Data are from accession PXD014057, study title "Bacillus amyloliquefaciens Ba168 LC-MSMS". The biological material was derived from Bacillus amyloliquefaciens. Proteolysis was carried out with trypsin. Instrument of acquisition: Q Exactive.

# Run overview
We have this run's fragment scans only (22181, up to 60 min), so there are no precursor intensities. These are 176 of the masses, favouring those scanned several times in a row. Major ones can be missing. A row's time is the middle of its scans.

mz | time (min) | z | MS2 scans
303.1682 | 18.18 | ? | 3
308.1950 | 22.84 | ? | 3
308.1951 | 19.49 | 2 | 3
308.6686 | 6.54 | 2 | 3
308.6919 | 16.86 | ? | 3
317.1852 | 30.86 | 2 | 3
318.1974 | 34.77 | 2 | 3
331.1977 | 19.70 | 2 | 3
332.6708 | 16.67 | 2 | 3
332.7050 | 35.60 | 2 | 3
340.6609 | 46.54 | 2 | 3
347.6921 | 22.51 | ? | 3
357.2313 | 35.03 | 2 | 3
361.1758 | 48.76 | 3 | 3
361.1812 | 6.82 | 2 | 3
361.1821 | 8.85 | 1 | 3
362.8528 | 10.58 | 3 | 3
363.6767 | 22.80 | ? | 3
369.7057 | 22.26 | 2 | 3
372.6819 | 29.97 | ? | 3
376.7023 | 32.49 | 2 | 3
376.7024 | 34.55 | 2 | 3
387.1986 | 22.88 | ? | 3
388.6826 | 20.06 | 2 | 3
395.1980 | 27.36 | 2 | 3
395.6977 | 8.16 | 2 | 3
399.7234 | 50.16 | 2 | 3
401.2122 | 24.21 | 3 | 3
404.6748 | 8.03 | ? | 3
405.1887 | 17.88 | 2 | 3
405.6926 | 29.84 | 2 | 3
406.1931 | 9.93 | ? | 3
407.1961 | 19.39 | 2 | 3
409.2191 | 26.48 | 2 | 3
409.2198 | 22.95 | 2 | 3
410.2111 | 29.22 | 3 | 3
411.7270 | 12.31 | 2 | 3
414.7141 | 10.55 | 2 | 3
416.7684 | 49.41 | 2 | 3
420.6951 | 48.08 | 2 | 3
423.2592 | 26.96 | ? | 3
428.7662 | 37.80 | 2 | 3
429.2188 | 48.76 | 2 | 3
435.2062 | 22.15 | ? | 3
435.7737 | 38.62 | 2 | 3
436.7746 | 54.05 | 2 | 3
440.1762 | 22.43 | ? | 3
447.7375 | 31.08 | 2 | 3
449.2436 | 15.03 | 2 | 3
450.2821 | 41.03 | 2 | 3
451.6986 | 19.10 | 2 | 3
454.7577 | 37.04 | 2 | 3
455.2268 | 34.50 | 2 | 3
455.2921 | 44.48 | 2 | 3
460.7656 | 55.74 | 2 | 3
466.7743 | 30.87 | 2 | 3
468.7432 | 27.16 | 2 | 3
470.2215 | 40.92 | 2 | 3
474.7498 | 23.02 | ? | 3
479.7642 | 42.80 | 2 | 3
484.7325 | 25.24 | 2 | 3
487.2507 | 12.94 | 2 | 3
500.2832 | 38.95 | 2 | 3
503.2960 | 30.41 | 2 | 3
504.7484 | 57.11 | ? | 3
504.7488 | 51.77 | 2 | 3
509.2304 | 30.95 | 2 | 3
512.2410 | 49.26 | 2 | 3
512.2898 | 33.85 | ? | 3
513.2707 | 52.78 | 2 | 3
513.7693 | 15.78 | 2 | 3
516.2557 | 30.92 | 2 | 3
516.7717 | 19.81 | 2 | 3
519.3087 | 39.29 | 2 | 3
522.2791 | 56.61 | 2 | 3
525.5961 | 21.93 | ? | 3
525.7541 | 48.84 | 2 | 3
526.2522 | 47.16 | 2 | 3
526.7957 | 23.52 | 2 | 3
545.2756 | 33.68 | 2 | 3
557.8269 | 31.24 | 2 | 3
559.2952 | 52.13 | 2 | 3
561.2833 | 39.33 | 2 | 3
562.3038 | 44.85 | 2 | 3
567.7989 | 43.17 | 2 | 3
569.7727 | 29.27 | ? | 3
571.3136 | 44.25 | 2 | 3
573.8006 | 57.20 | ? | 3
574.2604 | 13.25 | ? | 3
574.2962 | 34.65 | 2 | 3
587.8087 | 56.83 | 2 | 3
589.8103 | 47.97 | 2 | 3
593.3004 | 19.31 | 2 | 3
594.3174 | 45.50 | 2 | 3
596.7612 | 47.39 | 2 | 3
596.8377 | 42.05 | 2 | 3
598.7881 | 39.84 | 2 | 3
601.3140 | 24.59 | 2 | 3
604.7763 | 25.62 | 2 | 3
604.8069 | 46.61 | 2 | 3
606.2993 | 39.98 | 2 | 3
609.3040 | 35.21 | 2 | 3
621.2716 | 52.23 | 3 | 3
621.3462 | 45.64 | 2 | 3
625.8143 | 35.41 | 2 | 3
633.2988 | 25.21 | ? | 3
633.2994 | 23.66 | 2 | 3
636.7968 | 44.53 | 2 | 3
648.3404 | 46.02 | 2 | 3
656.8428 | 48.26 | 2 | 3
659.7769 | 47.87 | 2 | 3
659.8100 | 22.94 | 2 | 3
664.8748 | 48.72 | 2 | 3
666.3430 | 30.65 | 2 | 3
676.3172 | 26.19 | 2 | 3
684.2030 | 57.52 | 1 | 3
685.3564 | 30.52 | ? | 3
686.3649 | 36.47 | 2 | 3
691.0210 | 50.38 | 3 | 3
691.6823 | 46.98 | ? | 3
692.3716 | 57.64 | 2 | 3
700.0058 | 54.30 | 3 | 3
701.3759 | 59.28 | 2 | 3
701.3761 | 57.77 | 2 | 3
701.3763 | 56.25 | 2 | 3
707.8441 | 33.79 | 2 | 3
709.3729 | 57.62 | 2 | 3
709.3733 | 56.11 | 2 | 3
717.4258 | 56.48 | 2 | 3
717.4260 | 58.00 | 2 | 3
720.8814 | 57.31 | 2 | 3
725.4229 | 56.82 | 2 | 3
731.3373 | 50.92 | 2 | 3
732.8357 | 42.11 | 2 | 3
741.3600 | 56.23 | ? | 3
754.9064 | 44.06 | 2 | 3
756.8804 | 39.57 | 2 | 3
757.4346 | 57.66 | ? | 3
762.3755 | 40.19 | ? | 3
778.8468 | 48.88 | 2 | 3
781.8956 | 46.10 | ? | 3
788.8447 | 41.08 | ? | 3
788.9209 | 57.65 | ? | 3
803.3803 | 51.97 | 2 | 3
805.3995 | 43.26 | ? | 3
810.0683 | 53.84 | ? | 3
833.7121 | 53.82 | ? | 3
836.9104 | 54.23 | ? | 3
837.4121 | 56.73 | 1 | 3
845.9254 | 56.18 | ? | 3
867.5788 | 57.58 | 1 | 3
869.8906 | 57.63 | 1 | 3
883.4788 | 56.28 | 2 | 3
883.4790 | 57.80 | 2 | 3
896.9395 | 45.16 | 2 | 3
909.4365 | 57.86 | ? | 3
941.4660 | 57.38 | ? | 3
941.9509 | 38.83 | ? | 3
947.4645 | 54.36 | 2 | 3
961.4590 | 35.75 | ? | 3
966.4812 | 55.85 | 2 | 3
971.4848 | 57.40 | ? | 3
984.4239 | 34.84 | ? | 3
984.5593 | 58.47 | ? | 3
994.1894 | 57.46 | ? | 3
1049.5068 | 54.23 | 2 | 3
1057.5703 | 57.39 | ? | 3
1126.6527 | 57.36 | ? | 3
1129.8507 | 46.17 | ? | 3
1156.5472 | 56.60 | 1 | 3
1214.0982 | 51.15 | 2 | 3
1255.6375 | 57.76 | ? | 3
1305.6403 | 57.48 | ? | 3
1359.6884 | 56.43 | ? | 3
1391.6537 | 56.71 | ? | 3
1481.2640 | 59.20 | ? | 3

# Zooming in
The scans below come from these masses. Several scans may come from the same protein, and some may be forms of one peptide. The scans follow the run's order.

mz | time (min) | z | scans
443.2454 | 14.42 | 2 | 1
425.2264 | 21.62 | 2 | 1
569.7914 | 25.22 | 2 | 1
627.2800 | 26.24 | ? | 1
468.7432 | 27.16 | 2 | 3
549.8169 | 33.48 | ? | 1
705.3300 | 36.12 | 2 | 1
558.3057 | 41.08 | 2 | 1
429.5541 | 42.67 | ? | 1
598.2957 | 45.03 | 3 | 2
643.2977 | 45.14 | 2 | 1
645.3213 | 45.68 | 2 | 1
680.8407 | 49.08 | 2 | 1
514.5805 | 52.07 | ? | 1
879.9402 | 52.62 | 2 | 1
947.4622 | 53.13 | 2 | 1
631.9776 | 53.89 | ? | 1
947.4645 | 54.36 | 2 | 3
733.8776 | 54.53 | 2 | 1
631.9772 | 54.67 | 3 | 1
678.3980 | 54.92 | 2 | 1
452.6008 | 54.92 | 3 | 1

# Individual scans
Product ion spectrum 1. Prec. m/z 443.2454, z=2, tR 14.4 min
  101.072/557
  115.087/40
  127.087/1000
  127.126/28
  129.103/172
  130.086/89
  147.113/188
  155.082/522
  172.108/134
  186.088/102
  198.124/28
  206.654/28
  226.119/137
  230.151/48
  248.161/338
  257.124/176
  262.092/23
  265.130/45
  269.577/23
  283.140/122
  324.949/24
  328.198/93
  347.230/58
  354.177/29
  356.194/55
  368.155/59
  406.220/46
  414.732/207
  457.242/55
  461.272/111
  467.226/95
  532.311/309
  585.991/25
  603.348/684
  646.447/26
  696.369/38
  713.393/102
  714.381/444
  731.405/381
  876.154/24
Peak annotations: y1 +K (147.11); y2 +T (248.16); y3 +V (347.23); y4 +N (461.27); y5 +A (532.31); y6 +A (603.35); y7 +Q (731.41); y8 2+ +P (414.73); b2 +GP (155.08); b3 +Q (283.14); b4 +A (354.18); y1-H2O (129.10); y1-NH3 (130.09); y2-H2O (230.15); y7-H2O (713.39); y7-NH3 (714.38); y8-NH3 2+ (406.22); b3-H2O (265.13); a2 (127.09); int(AN) (186.09); int(PQ-CO) (198.12); int(PQ) (226.12); int(AAN) (257.12); int(AANV) (356.19); imm(Q) (101.07)
Putative peptide: GPQAANVTK (prob. 90%)

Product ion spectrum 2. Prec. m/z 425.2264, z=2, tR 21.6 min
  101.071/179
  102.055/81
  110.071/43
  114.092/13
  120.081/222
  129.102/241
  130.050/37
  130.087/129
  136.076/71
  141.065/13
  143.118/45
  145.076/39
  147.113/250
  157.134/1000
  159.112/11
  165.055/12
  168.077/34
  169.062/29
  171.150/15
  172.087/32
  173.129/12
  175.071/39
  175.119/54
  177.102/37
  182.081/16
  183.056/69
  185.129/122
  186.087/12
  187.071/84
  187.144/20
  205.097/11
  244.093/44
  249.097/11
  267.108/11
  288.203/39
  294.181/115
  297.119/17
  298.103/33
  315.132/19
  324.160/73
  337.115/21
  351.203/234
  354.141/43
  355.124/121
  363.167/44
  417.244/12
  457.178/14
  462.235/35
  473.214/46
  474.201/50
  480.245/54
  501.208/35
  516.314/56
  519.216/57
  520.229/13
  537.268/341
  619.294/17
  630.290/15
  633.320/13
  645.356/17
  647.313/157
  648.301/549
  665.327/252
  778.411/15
Peak annotations: y1 +K (147.11); y2 +F (294.18); y3 +G (351.20); y4 +E (480.25); y5 +G (537.27); y6 +Q (665.33); y7 +I (778.41); b2 +AI (185.13); y1-H2O (129.10); y1-NH3 (130.09); y4-H2O (462.24); y6-H2O (647.31); y6-NH3 (648.30); y6-H2O 2+ (324.16); a2 (157.13); int(GE-H2O) (169.06); int(GF-CO) (177.10); int(QG) (186.09); int(GE) (187.07); int(GF) (205.10); int(GEG) (244.09); int(QGE-H2O) (297.12); int(QGE) (315.13); imm(Q) (101.07); imm(E) (102.06); imm(F) (120.08)
Putative peptide: AIQGEGFK (prob. 99%)

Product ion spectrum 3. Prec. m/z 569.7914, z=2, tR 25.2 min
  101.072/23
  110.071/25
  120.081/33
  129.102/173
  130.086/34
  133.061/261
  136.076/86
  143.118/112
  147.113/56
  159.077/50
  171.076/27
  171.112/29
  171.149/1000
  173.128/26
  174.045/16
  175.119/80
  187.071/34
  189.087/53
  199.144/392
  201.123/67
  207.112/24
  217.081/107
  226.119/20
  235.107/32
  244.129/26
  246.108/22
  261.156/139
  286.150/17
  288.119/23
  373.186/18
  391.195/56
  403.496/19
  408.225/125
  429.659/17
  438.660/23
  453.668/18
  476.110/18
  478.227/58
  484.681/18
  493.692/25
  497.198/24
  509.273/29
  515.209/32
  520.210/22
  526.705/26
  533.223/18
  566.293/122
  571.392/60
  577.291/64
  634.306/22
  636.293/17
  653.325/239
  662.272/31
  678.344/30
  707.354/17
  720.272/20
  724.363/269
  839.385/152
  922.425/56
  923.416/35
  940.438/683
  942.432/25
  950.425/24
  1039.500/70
Peak annotations: y1 +K (147.11); y2 +N (261.16); y3 +F (408.23); y4 +T (509.27); y5 +G (566.29); y6 +S (653.33); y7 +A (724.36); y8 +D (839.39); y9 +T (940.44); y10 +V (1039.50); b2 +VV (199.14); y1-H2O (129.10); y1-NH3 (130.09); y2-NH3 (244.13); y3-NH3 (391.20); y6-NH3 (636.29); y9-H2O (922.43); y9-NH3 (923.42); a2 (171.15); int(AS) (159.08); int(VT-CO) (173.13); int(DA) (187.07); int(TD-CO) (189.09); int(VT) (201.12); int(TD) (217.08); int(SGT) (246.11); int(TDA) (288.12); imm(F) (120.08)
Putative peptide: VVTDASGTFNK (prob. 99%)

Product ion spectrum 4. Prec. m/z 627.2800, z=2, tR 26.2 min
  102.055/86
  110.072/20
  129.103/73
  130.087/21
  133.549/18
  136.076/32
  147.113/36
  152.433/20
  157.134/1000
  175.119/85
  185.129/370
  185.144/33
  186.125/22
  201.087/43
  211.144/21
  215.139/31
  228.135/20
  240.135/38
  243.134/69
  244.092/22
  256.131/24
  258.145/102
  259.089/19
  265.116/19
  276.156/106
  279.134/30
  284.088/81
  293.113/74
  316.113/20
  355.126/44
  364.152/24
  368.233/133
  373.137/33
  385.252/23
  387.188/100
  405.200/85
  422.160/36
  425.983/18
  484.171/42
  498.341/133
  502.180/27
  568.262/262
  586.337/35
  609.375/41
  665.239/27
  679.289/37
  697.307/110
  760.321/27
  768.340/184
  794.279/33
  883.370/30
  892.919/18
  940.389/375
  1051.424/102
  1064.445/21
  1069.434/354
Peak annotations: y1 +K (147.11); y2 +E (276.16); y3 +E (405.20); y4 +Y (568.26); y5 +E (697.31); y6 +A (768.34); y7 +D (883.37); y8 +G (940.39); y9 +E (1069.43); b2 +AL (185.13); y1-H2O (129.10); y1-NH3 (130.09); y2-H2O (258.15); y3-H2O (387.19); y5-H2O (679.29); y9-H2O (1051.42); a2 (157.13); int(AE) (201.09); int(LE-CO) (215.14); int(LE) (243.13); int(GDA) (244.09); int(EY) (293.11); int(DAE) (316.11); int(AEY) (364.15); int(EGDA) (373.14); imm(E) (102.06); imm(Y) (136.08)
Putative peptide: ALEGDAEYEEK (prob. 99%)

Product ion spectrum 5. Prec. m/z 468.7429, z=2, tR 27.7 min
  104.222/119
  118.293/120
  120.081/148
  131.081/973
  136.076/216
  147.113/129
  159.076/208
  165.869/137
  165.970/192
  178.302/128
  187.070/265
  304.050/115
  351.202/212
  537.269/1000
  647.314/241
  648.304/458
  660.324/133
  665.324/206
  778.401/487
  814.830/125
Against scan 2, the neutral mass is about 87.03 Da heavier. Shared peaks include that scan's y1, y3, y5, y6 and y7.
Peak annotations: y1 +K (147.11); y3 +GF (351.20); y5 +GE (537.27); y6 +Q (665.32); y7 +I (778.40); b2 +SA (159.08); y6-H2O (647.31); y6-NH3 (648.30); a2 (131.08); int(GE) (187.07); imm(F) (120.08)
Putative peptide: SAIQGEGFK (prob. 99%)

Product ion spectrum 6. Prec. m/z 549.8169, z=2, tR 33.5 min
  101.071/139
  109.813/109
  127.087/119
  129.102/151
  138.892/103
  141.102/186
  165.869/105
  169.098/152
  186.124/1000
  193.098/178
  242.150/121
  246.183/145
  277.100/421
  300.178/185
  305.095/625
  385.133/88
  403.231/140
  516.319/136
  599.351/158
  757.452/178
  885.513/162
Peak annotations: y3 +QQK (403.23); y4 +L (516.32); y6 +LQ (757.45); y7 +Q (885.51); y1-H2O (129.10); a2 (186.12); imm(Q) (101.07)
Putative peptide: NVQLQLQQK (prob. 90%)

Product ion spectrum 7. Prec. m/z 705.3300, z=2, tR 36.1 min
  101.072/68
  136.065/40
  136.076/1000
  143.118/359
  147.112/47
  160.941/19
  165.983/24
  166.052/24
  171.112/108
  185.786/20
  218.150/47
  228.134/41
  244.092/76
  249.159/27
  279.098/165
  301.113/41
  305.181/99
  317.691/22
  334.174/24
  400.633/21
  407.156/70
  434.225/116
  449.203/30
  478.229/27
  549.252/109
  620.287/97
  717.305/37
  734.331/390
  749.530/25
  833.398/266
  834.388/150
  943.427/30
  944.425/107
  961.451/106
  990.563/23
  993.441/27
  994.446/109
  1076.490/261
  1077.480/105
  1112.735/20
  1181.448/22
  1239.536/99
Peak annotations: y1 +K (147.11); y2 +A (218.15); y3 +S (305.18); y4 +E (434.23); y5 +D (549.25); y6 +A (620.29); y7 +N (734.33); y8 +V (833.40); y9 +Q (961.45); y10 +D (1076.49); y11 +Y (1239.54); b2 +GL (171.11); b3 +Y (334.17); b4 +D (449.20); y7-NH3 (717.31); y9-NH3 (944.43); a2 (143.12); int(QV) (228.13); int(DQ) (244.09); int(YD) (279.10); int(NAD) (301.11); int(YDQ) (407.16); imm(Q) (101.07); imm(Y) (136.08)
Putative peptide: GLYDQVNADESAK (prob. 99%)

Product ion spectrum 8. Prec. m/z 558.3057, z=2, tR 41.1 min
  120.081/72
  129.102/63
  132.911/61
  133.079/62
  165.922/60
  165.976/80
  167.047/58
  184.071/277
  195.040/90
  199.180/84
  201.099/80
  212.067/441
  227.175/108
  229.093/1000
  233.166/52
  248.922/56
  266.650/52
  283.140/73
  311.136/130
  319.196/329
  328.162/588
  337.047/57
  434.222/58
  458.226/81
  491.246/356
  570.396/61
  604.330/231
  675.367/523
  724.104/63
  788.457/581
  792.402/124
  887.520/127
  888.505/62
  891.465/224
Peak annotations: y3 +TAK (319.20); y4 +D (434.22); y5 +G (491.25); y6 +L (604.33); y7 +A (675.37); y8 +L (788.46); y9 +V (887.52); b2 +NN (229.09); b3 +V (328.16); y1-H2O (129.10); b2-NH3 (212.07); b3-NH3 (311.14); a2 (201.10)
Putative peptide: NNVLALGDTAK (prob. 99%)

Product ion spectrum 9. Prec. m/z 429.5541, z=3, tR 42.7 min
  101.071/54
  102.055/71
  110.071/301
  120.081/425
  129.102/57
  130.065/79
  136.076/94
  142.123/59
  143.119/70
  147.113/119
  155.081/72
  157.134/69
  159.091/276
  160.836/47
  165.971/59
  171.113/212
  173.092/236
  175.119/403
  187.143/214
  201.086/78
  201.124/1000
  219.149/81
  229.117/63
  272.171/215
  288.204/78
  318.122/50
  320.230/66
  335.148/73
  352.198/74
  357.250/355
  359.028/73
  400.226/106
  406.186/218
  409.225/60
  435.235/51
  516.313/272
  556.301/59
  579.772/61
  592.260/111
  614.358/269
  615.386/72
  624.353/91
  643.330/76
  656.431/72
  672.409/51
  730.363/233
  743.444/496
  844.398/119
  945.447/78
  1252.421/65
Peak annotations: y1 +R (175.12); y2 +P (272.17); y3 +H (409.23); y4 +F (556.30); y5 +S (643.33); y6 +S (730.36); y7 +N (844.40); y8 +T (945.45); b2 +DI (229.12); a2 (201.12); imm(H) (110.07); imm(F) (120.08)
Putative peptide: DILTNSSFHPR (prob. 99%)

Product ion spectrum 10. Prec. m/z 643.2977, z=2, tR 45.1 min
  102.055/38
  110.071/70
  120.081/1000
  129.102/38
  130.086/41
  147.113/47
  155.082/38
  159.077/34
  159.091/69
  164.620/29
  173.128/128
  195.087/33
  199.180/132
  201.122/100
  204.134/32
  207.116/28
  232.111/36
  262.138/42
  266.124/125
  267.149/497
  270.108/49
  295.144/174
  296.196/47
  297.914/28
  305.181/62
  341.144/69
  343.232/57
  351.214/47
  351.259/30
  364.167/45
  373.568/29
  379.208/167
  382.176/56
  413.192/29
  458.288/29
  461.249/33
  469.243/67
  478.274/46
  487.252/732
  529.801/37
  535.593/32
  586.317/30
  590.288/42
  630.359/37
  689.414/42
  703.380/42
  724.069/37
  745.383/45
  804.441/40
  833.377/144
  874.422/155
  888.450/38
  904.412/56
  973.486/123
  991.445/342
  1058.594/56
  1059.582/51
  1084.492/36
Peak annotations: -
Putative peptide: unknown

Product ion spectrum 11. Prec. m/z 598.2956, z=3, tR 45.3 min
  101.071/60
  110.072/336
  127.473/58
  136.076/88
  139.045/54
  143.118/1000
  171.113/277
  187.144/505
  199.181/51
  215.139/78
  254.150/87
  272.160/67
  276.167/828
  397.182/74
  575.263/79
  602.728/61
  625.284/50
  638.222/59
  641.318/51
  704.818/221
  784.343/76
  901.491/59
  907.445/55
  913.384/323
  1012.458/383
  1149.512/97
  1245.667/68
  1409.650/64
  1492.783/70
Peak annotations: y2 +TR (276.17); y6 (784.34); y7 +E (913.38); y8 +V (1012.46); y9 +H (1149.51); y9 2+ (575.26); y12 2+ +STA (704.82); b2 +GI (171.11); b3 +T (272.16); b3-H2O (254.15); a2 (143.12); int(IT-CO) (187.14); int(IT) (215.14); int(STAH) (397.18); imm(H) (110.07); imm(Y) (136.08)
Putative peptide: GITISTAHVEYETDTR (prob. 99%)

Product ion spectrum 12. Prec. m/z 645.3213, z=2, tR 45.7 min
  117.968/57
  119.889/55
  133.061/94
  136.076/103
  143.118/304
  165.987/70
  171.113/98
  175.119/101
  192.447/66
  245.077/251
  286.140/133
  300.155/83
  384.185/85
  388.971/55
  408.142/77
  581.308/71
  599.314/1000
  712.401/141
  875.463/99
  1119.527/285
Peak annotations: y1 +R (175.12); y5 (599.31); y6 +I (712.40); y7 +Y (875.46); y9 +DE (1119.53); b2 +AV (171.11); b3 +D (286.14); y3-NH3 (384.19); y5-H2O (581.31); a2 (143.12); int(DE) (245.08); int(DEY) (408.14); imm(Y) (136.08)
Putative peptide: AVDEYIPTPER (prob. 99%)

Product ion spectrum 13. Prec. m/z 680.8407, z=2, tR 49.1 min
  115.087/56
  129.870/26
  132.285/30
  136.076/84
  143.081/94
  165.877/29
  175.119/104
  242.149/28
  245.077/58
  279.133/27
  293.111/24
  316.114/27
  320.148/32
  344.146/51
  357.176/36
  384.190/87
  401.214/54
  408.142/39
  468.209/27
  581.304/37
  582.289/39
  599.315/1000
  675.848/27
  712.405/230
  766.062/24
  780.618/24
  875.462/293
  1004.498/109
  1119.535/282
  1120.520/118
Relative to scan 12, this peptide measures about 71.04 Da heavier. Shared peaks include scan 12's y1, y5, y6, y7 and y9. Shifted by that mass: that scan's b2 to 242.15 (b3 here), b3 to 357.18 (b4 here).
Peak annotations: y1 +R (175.12); y3 +PE (401.21); y5 +PT (599.32); y6 +I (712.41); y7 +Y (875.46); y8 +E (1004.50); y9 +D (1119.54); b2 +AA (143.08); b3 +V (242.15); b4 +D (357.18); y3-NH3 (384.19); y5-H2O (581.30); y5-NH3 (582.29); b5-H2O (468.21); a2 (115.09); int(DE) (245.08); int(EY) (293.11); int(VDE) (344.15); int(DEY) (408.14); imm(Y) (136.08)
Putative peptide: AAVDEYIPTPER (prob. 99%)

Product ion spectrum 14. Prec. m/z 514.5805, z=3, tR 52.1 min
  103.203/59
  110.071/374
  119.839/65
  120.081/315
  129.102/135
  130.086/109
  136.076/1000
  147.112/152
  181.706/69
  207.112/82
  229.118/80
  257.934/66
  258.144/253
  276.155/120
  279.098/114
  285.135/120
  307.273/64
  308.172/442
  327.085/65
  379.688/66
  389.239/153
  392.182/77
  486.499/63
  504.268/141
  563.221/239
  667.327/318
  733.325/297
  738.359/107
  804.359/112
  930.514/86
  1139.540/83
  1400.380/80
Peak annotations: y1 +K (147.11); y2 +E (276.16); y3 +L (389.24); y4 +D (504.27); y5 +Y (667.33); y6 +A (738.36); b3 +AVH (308.17); b6 +FYD (733.33); b7 +A (804.36); y1-H2O (129.10); y1-NH3 (130.09); y2-H2O (258.14); int(DL) (229.12); int(YD) (279.10); int(HF) (285.14); int(YDL) (392.18); int(HFYD) (563.22); imm(H) (110.07); imm(F) (120.08); imm(Y) (136.08)
Putative peptide: AVHFYDAAYDLEK (prob. 99%)

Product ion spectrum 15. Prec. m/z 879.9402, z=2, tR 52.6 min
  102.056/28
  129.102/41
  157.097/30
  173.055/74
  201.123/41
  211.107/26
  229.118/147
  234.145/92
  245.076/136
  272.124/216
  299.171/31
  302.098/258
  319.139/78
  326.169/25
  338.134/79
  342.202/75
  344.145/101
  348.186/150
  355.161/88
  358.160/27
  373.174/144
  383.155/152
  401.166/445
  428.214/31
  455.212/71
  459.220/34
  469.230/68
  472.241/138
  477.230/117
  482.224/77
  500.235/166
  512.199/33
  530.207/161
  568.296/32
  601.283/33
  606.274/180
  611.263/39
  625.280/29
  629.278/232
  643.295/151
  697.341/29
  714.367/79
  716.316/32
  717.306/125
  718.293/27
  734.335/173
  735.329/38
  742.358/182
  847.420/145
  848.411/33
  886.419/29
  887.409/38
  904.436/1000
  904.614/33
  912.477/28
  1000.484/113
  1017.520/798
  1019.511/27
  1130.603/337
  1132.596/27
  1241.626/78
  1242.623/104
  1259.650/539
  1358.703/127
Peak annotations: y2 +SK (234.15); y3 +N (348.19); y4 +E (477.23); y5 +E (606.27); y6 +Q (734.34); y7 +L (847.42); y8 +G (904.44); y9 +I (1017.52); y10 +I (1130.60); y11 +E (1259.65); y12 +V (1358.70); b2 +VG (157.10); b3 +D (272.12); b4 +E (401.17); b5 +V (500.24); b6 +E (629.28); b7 +I (742.36); y4-H2O (459.22); y6-H2O (716.32); y6-NH3 (717.31); y8-H2O (886.42); y8-NH3 (887.41); y11-H2O (1241.63); y11-NH3 (1242.62); b4-H2O (383.16); b5-H2O (482.22); b6-H2O (611.26); a2 (129.10); a4 (373.17); a5 (472.24); a6 (601.28); a7 (714.37); int(GD) (173.06); int(EV-CO) (201.12); int(EV-H2O) (211.11); int(EV) (229.12); int(DE) (245.08); int(GLQ) (299.17); int(GDE) (302.10); int(VEI) (342.20); int(DEV) (344.15); int(EVE) (358.16); int(GLQE) (428.21); imm(E) (102.06)
Putative peptide: VGDEVEIIGLQEENSK (prob. 99%)

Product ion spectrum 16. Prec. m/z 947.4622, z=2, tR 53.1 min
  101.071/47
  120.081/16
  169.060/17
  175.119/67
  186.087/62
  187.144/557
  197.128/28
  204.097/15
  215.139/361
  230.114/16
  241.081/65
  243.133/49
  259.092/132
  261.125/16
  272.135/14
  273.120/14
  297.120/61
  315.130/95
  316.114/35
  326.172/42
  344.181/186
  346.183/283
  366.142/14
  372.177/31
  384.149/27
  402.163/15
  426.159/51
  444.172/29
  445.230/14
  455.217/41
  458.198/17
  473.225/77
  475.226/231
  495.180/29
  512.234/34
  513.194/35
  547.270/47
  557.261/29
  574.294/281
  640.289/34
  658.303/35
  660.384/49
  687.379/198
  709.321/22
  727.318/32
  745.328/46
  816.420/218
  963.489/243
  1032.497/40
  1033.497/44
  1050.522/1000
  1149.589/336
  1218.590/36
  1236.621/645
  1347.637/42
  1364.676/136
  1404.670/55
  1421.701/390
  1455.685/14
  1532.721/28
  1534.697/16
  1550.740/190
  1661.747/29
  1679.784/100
Peak annotations: y1 +R (175.12); y3 +GN (346.18); y4 +E (475.23); y5 +V (574.29); y6 +I (687.38); y7 +E (816.42); y8 +F (963.49); y9 +S (1050.52); y10 +V (1149.59); y11 +S (1236.62); y12 +Q (1364.68); y13 +G (1421.70); y14 +E (1550.74); y15 +E (1679.78); b2 +TL (215.14); b3 +E (344.18); b4 +E (473.23); b6 +GQ (658.30); y2-NH3 (272.14); y4-NH3 (458.20); y9-NH3 (1033.50); y13-NH3 (1404.67); y14-H2O (1532.72); b2-H2O (197.13); b3-H2O (326.17); b4-H2O (455.22); b5-H2O (512.23); b6-H2O (640.29); a2 (187.14); a4 (445.23); int(GQ) (186.09); int(EE-H2O) (241.08); int(LE) (243.13); int(EE) (259.09); int(GQS) (273.12); int(EGQ-H2O) (297.12); int(EGQ) (315.13); int(EEG) (316.11); int(LEE) (372.18); int(EGQS) (402.16); int(EEGQ) (444.17); imm(Q) (101.07); imm(F) (120.08)
Putative peptide: TLEEGQSVSFEIVEGNR (prob. 99%)

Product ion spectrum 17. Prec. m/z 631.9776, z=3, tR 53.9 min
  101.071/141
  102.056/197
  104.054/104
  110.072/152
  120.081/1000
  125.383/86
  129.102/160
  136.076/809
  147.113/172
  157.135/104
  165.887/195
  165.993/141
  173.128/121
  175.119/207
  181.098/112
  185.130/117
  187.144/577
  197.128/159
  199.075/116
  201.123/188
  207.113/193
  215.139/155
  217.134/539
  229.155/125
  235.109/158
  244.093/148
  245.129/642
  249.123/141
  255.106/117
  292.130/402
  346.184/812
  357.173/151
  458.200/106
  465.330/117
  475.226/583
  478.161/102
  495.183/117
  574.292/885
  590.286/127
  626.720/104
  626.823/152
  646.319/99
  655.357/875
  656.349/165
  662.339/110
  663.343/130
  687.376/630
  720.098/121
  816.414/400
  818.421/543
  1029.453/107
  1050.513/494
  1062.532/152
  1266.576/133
Same neutral mass as scan 16, at another charge. Shared peaks include scan 16's b2, y1, y3, y4, y5, y6, y7 and y9.
Peak annotations: y1 +R (175.12); y3 +GN (346.18); y4 +E (475.23); y5 +V (574.29); y6 +I (687.38); y7 +E (816.41); y9 +SF (1050.51); b2 +TL (215.14); y4-NH3 (458.20); b2-H2O (197.13); a2 (187.14); int(SF-CO) (207.11); int(SF) (235.11); imm(Q) (101.07); imm(E) (102.06); imm(F) (120.08)
Putative peptide: TLEEGQSVSFEIVEGNR (prob. 99%)

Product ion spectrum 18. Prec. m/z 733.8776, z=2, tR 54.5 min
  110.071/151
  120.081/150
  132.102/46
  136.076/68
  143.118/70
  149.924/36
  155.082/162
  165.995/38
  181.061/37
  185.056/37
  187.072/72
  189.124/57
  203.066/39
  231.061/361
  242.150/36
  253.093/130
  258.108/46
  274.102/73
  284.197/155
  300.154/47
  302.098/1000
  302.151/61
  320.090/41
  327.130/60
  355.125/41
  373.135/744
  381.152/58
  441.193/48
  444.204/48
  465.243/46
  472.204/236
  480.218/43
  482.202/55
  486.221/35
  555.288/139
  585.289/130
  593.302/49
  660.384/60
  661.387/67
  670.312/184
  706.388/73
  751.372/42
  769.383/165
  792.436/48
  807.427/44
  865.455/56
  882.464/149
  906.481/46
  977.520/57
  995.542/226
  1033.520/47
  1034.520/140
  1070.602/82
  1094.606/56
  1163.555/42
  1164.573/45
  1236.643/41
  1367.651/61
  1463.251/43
Peak annotations: y1 +L (132.10); y2 +G (189.12); y5 +HQT (555.29); y6 +D (670.31); y7 +V (769.38); y8 +L (882.46); y9 +L (995.54); y10 +V (1094.61); b2 +DD (231.06); b3 +A (302.10); b4 +A (373.14); b5 +V (472.20); b6 +L (585.29); y7-H2O (751.37); y8-NH3 (865.46); b4-H2O (355.13); a2 (203.07); a3 (274.10); int(DA) (187.07); int(AAV) (242.15); int(DH) (253.09); int(DAA) (258.11); int(AVL) (284.20); int(DHQ) (381.15); int(LVDH) (465.24); int(VDHQ) (480.22); int(DHQT) (482.20); imm(H) (110.07)
Putative peptide: DDAAVLLVDHQTGL (prob. 99%)

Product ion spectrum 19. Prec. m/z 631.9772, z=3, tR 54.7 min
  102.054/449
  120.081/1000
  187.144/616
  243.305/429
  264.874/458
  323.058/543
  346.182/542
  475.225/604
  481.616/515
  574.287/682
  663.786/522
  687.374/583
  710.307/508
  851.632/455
Same neutral mass as scan 16, at another charge, but 2 min later. Shared peaks include scan 16's y3, y4, y5 and y6.
Peak annotations: y3 +GNR (346.18); y4 +E (475.23); y5 +V (574.29); y6 +I (687.37); a2 (187.14); imm(E) (102.05); imm(F) (120.08)
Putative peptide: TLEEGQSVSFEIVEGNR (prob. 90%)

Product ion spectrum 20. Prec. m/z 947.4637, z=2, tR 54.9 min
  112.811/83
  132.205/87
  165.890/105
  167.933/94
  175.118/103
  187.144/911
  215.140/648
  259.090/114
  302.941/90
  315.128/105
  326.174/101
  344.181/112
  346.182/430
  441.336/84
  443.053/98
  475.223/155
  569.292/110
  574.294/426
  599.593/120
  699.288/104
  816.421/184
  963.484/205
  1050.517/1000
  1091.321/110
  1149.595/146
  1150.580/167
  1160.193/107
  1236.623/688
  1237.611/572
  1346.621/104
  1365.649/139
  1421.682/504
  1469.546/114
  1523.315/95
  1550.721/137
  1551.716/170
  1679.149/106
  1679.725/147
Same neutral mass as scan 17, in a different charge state. The peaks in common include scan 17's b2, y1, y3, y4, y5, y7 and y9.
Peak annotations: y1 +R (175.12); y3 +GN (346.18); y4 +E (475.22); y5 +V (574.29); y7 +EI (816.42); y8 +F (963.48); y9 +S (1050.52); y10 +V (1149.60); y11 +S (1236.62); y13 +GQ (1421.68); y14 +E (1550.72); b2 +TL (215.14); b3 +E (344.18); b3-H2O (326.17); a2 (187.14); int(EE) (259.09); int(EGQ) (315.13); y14 isotope (1551.72)
Putative peptide: TLEEGQSVSFEIVEGNR (prob. 99%)

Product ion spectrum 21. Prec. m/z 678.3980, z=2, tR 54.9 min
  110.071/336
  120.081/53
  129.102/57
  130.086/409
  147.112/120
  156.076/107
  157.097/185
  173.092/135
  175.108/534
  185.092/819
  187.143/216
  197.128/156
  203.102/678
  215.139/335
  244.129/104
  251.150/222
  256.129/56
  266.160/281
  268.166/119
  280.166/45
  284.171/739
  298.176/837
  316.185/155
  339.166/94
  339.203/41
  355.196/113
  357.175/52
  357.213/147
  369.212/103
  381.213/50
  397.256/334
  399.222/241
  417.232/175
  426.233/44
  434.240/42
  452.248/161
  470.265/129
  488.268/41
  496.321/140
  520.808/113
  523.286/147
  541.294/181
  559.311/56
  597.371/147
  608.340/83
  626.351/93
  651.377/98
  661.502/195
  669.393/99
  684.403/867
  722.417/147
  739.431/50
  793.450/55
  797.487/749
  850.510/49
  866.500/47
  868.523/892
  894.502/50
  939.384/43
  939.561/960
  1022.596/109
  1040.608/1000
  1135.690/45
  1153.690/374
Peak annotations: y1 +K (147.11); y2 +H (284.17); y3 +L (397.26); y4 +V (496.32); y5 +T (597.37); y6 +S (684.40); y7 +I (797.49); y8 +A (868.52); y9 +A (939.56); y10 +T (1040.61); y10 2+ (520.81); y11 +L (1153.69); b2 +TT (203.10); b3 +L (316.19); b4 +T (417.23); b5 +A (488.27); b6 +A (559.31); y1-H2O (129.10); y1-NH3 (130.09); y2-H2O (266.16); y8-H2O (850.51); y10-H2O (1022.60); y11-H2O (1135.69); b2-H2O (185.09); b3-H2O (298.18); b4-H2O (399.22); b5-H2O (470.27); b6-H2O (541.29); a2 (175.11); precursor-H2O 2+ (669.39); int(TA) (173.09); int(TL-CO) (187.14); int(TL-H2O) (197.13); int(TL) (215.14); int(TAA) (244.13); int(LH) (251.15); int(LTAA) (357.21); imm(H) (110.07)
Putative peptide: TTLTAAISTVLHK (prob. 99%)

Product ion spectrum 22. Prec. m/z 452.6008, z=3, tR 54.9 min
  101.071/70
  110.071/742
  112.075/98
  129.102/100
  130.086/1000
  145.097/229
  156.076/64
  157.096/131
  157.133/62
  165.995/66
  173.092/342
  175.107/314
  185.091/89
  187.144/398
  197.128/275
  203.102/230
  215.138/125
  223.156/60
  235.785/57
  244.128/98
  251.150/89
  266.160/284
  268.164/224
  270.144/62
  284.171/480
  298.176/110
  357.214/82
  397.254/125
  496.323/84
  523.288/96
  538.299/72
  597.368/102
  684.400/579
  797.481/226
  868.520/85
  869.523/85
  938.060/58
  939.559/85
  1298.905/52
Same neutral mass as scan 21, in a different charge state and at about the same time. Recurring here: that scan's y2, y3, y4, y5, y6, y7, y8 and y9.
Peak annotations: y2 +HK (284.17); y3 +L (397.25); y4 +V (496.32); y5 +T (597.37); y6 +S (684.40); y7 +I (797.48); y8 +A (868.52); y9 +A (939.56); b2 +TT (203.10); y1-H2O (129.10); y1-NH3 (130.09); y2-H2O (266.16); b2-H2O (185.09); b3-H2O (298.18); a2 (175.11); int(TA-CO) (145.10); int(TA) (173.09); int(TL-CO) (187.14); int(TL-H2O) (197.13); int(TL) (215.14); int(LH-CO) (223.16); int(TAA) (244.13); int(LH) (251.15); int(LTAA) (357.21); imm(H) (110.07); y8 isotope (869.52)
Putative peptide: TTLTAAISTVLHK (prob. 99%)

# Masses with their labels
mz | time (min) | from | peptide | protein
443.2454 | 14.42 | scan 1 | GPQAANVTK | cspB
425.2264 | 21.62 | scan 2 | AIQGEGFK | cspB
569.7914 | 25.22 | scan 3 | VVTDASGTFNK | ycaC
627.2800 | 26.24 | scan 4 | ALEGDAEYEEK | tuf
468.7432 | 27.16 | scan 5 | SAIQGEGFK | cspB
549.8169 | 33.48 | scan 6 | NVQLQLQQK | UPF0342 protein PV946_11575 (A0AAP3YFE3)
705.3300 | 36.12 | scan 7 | GLYDQVNADESAK | UPF0342 protein PV946_11575 (A0AAP3YFE3)
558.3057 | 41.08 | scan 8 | NNVLALGDTAK | ycaC
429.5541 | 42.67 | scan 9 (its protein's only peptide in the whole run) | DILTNSSFHPR | YwbE family protein (A0A9Q3QL55) (rests on one peptide)
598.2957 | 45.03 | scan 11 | GITISTAHVEYETDTR | tuf
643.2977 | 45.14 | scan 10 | no label | -
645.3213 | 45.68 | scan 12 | AVDEYIPTPER | tuf
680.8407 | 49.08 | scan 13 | AAVDEYIPTPER | tuf
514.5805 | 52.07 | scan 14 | AVHFYDAAYDLEK | UPF0342 protein PV946_11575 (A0AAP3YFE3)
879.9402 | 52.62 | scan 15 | VGDEVEIIGLQEENSK | tuf
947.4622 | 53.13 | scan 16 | TLEEGQSVSFEIVEGNR | cspB
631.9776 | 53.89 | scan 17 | TLEEGQSVSFEIVEGNR | cspB
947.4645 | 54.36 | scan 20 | TLEEGQSVSFEIVEGNR | cspB
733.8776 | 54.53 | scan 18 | DDAAVLLVDHQTGL | ycaC
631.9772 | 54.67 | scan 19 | TLEEGQSVSFEIVEGNR | cspB
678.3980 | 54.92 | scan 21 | TTLTAAISTVLHK | tuf
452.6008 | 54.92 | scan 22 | TTLTAAISTVLHK | tuf

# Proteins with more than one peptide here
- Scans 1, 2, 5, 16, 17, 19 and 20: 4 peptides of Cold shock-like protein CspB (cspB, A0A0D7XVP3). These scans cover residues 31-65 of its 66 residues.
- Scans 3, 8 and 18: 3 peptides of Isochorismate family cysteine hydrolase YcaC (ycaC, A0AAP3YH86). These scans cover residues 11-24, 39-49 and 136-146 of its 214 residues.
- Scans 4, 11, 12, 13, 15, 21 and 22: 6 peptides of Elongation factor Tu (tuf, A0A1Y0X6W7). These scans cover residues 26-38, 61-76, 179-189, 195-206 and 240-255 of its 396 residues.
- Scans 6, 7 and 14: 3 peptides of UPF0342 protein PV946_11575 (PV946_11575, A0AAP3YFE3). These scans cover residues 2-14, 27-39 and 47-55 of its 116 residues.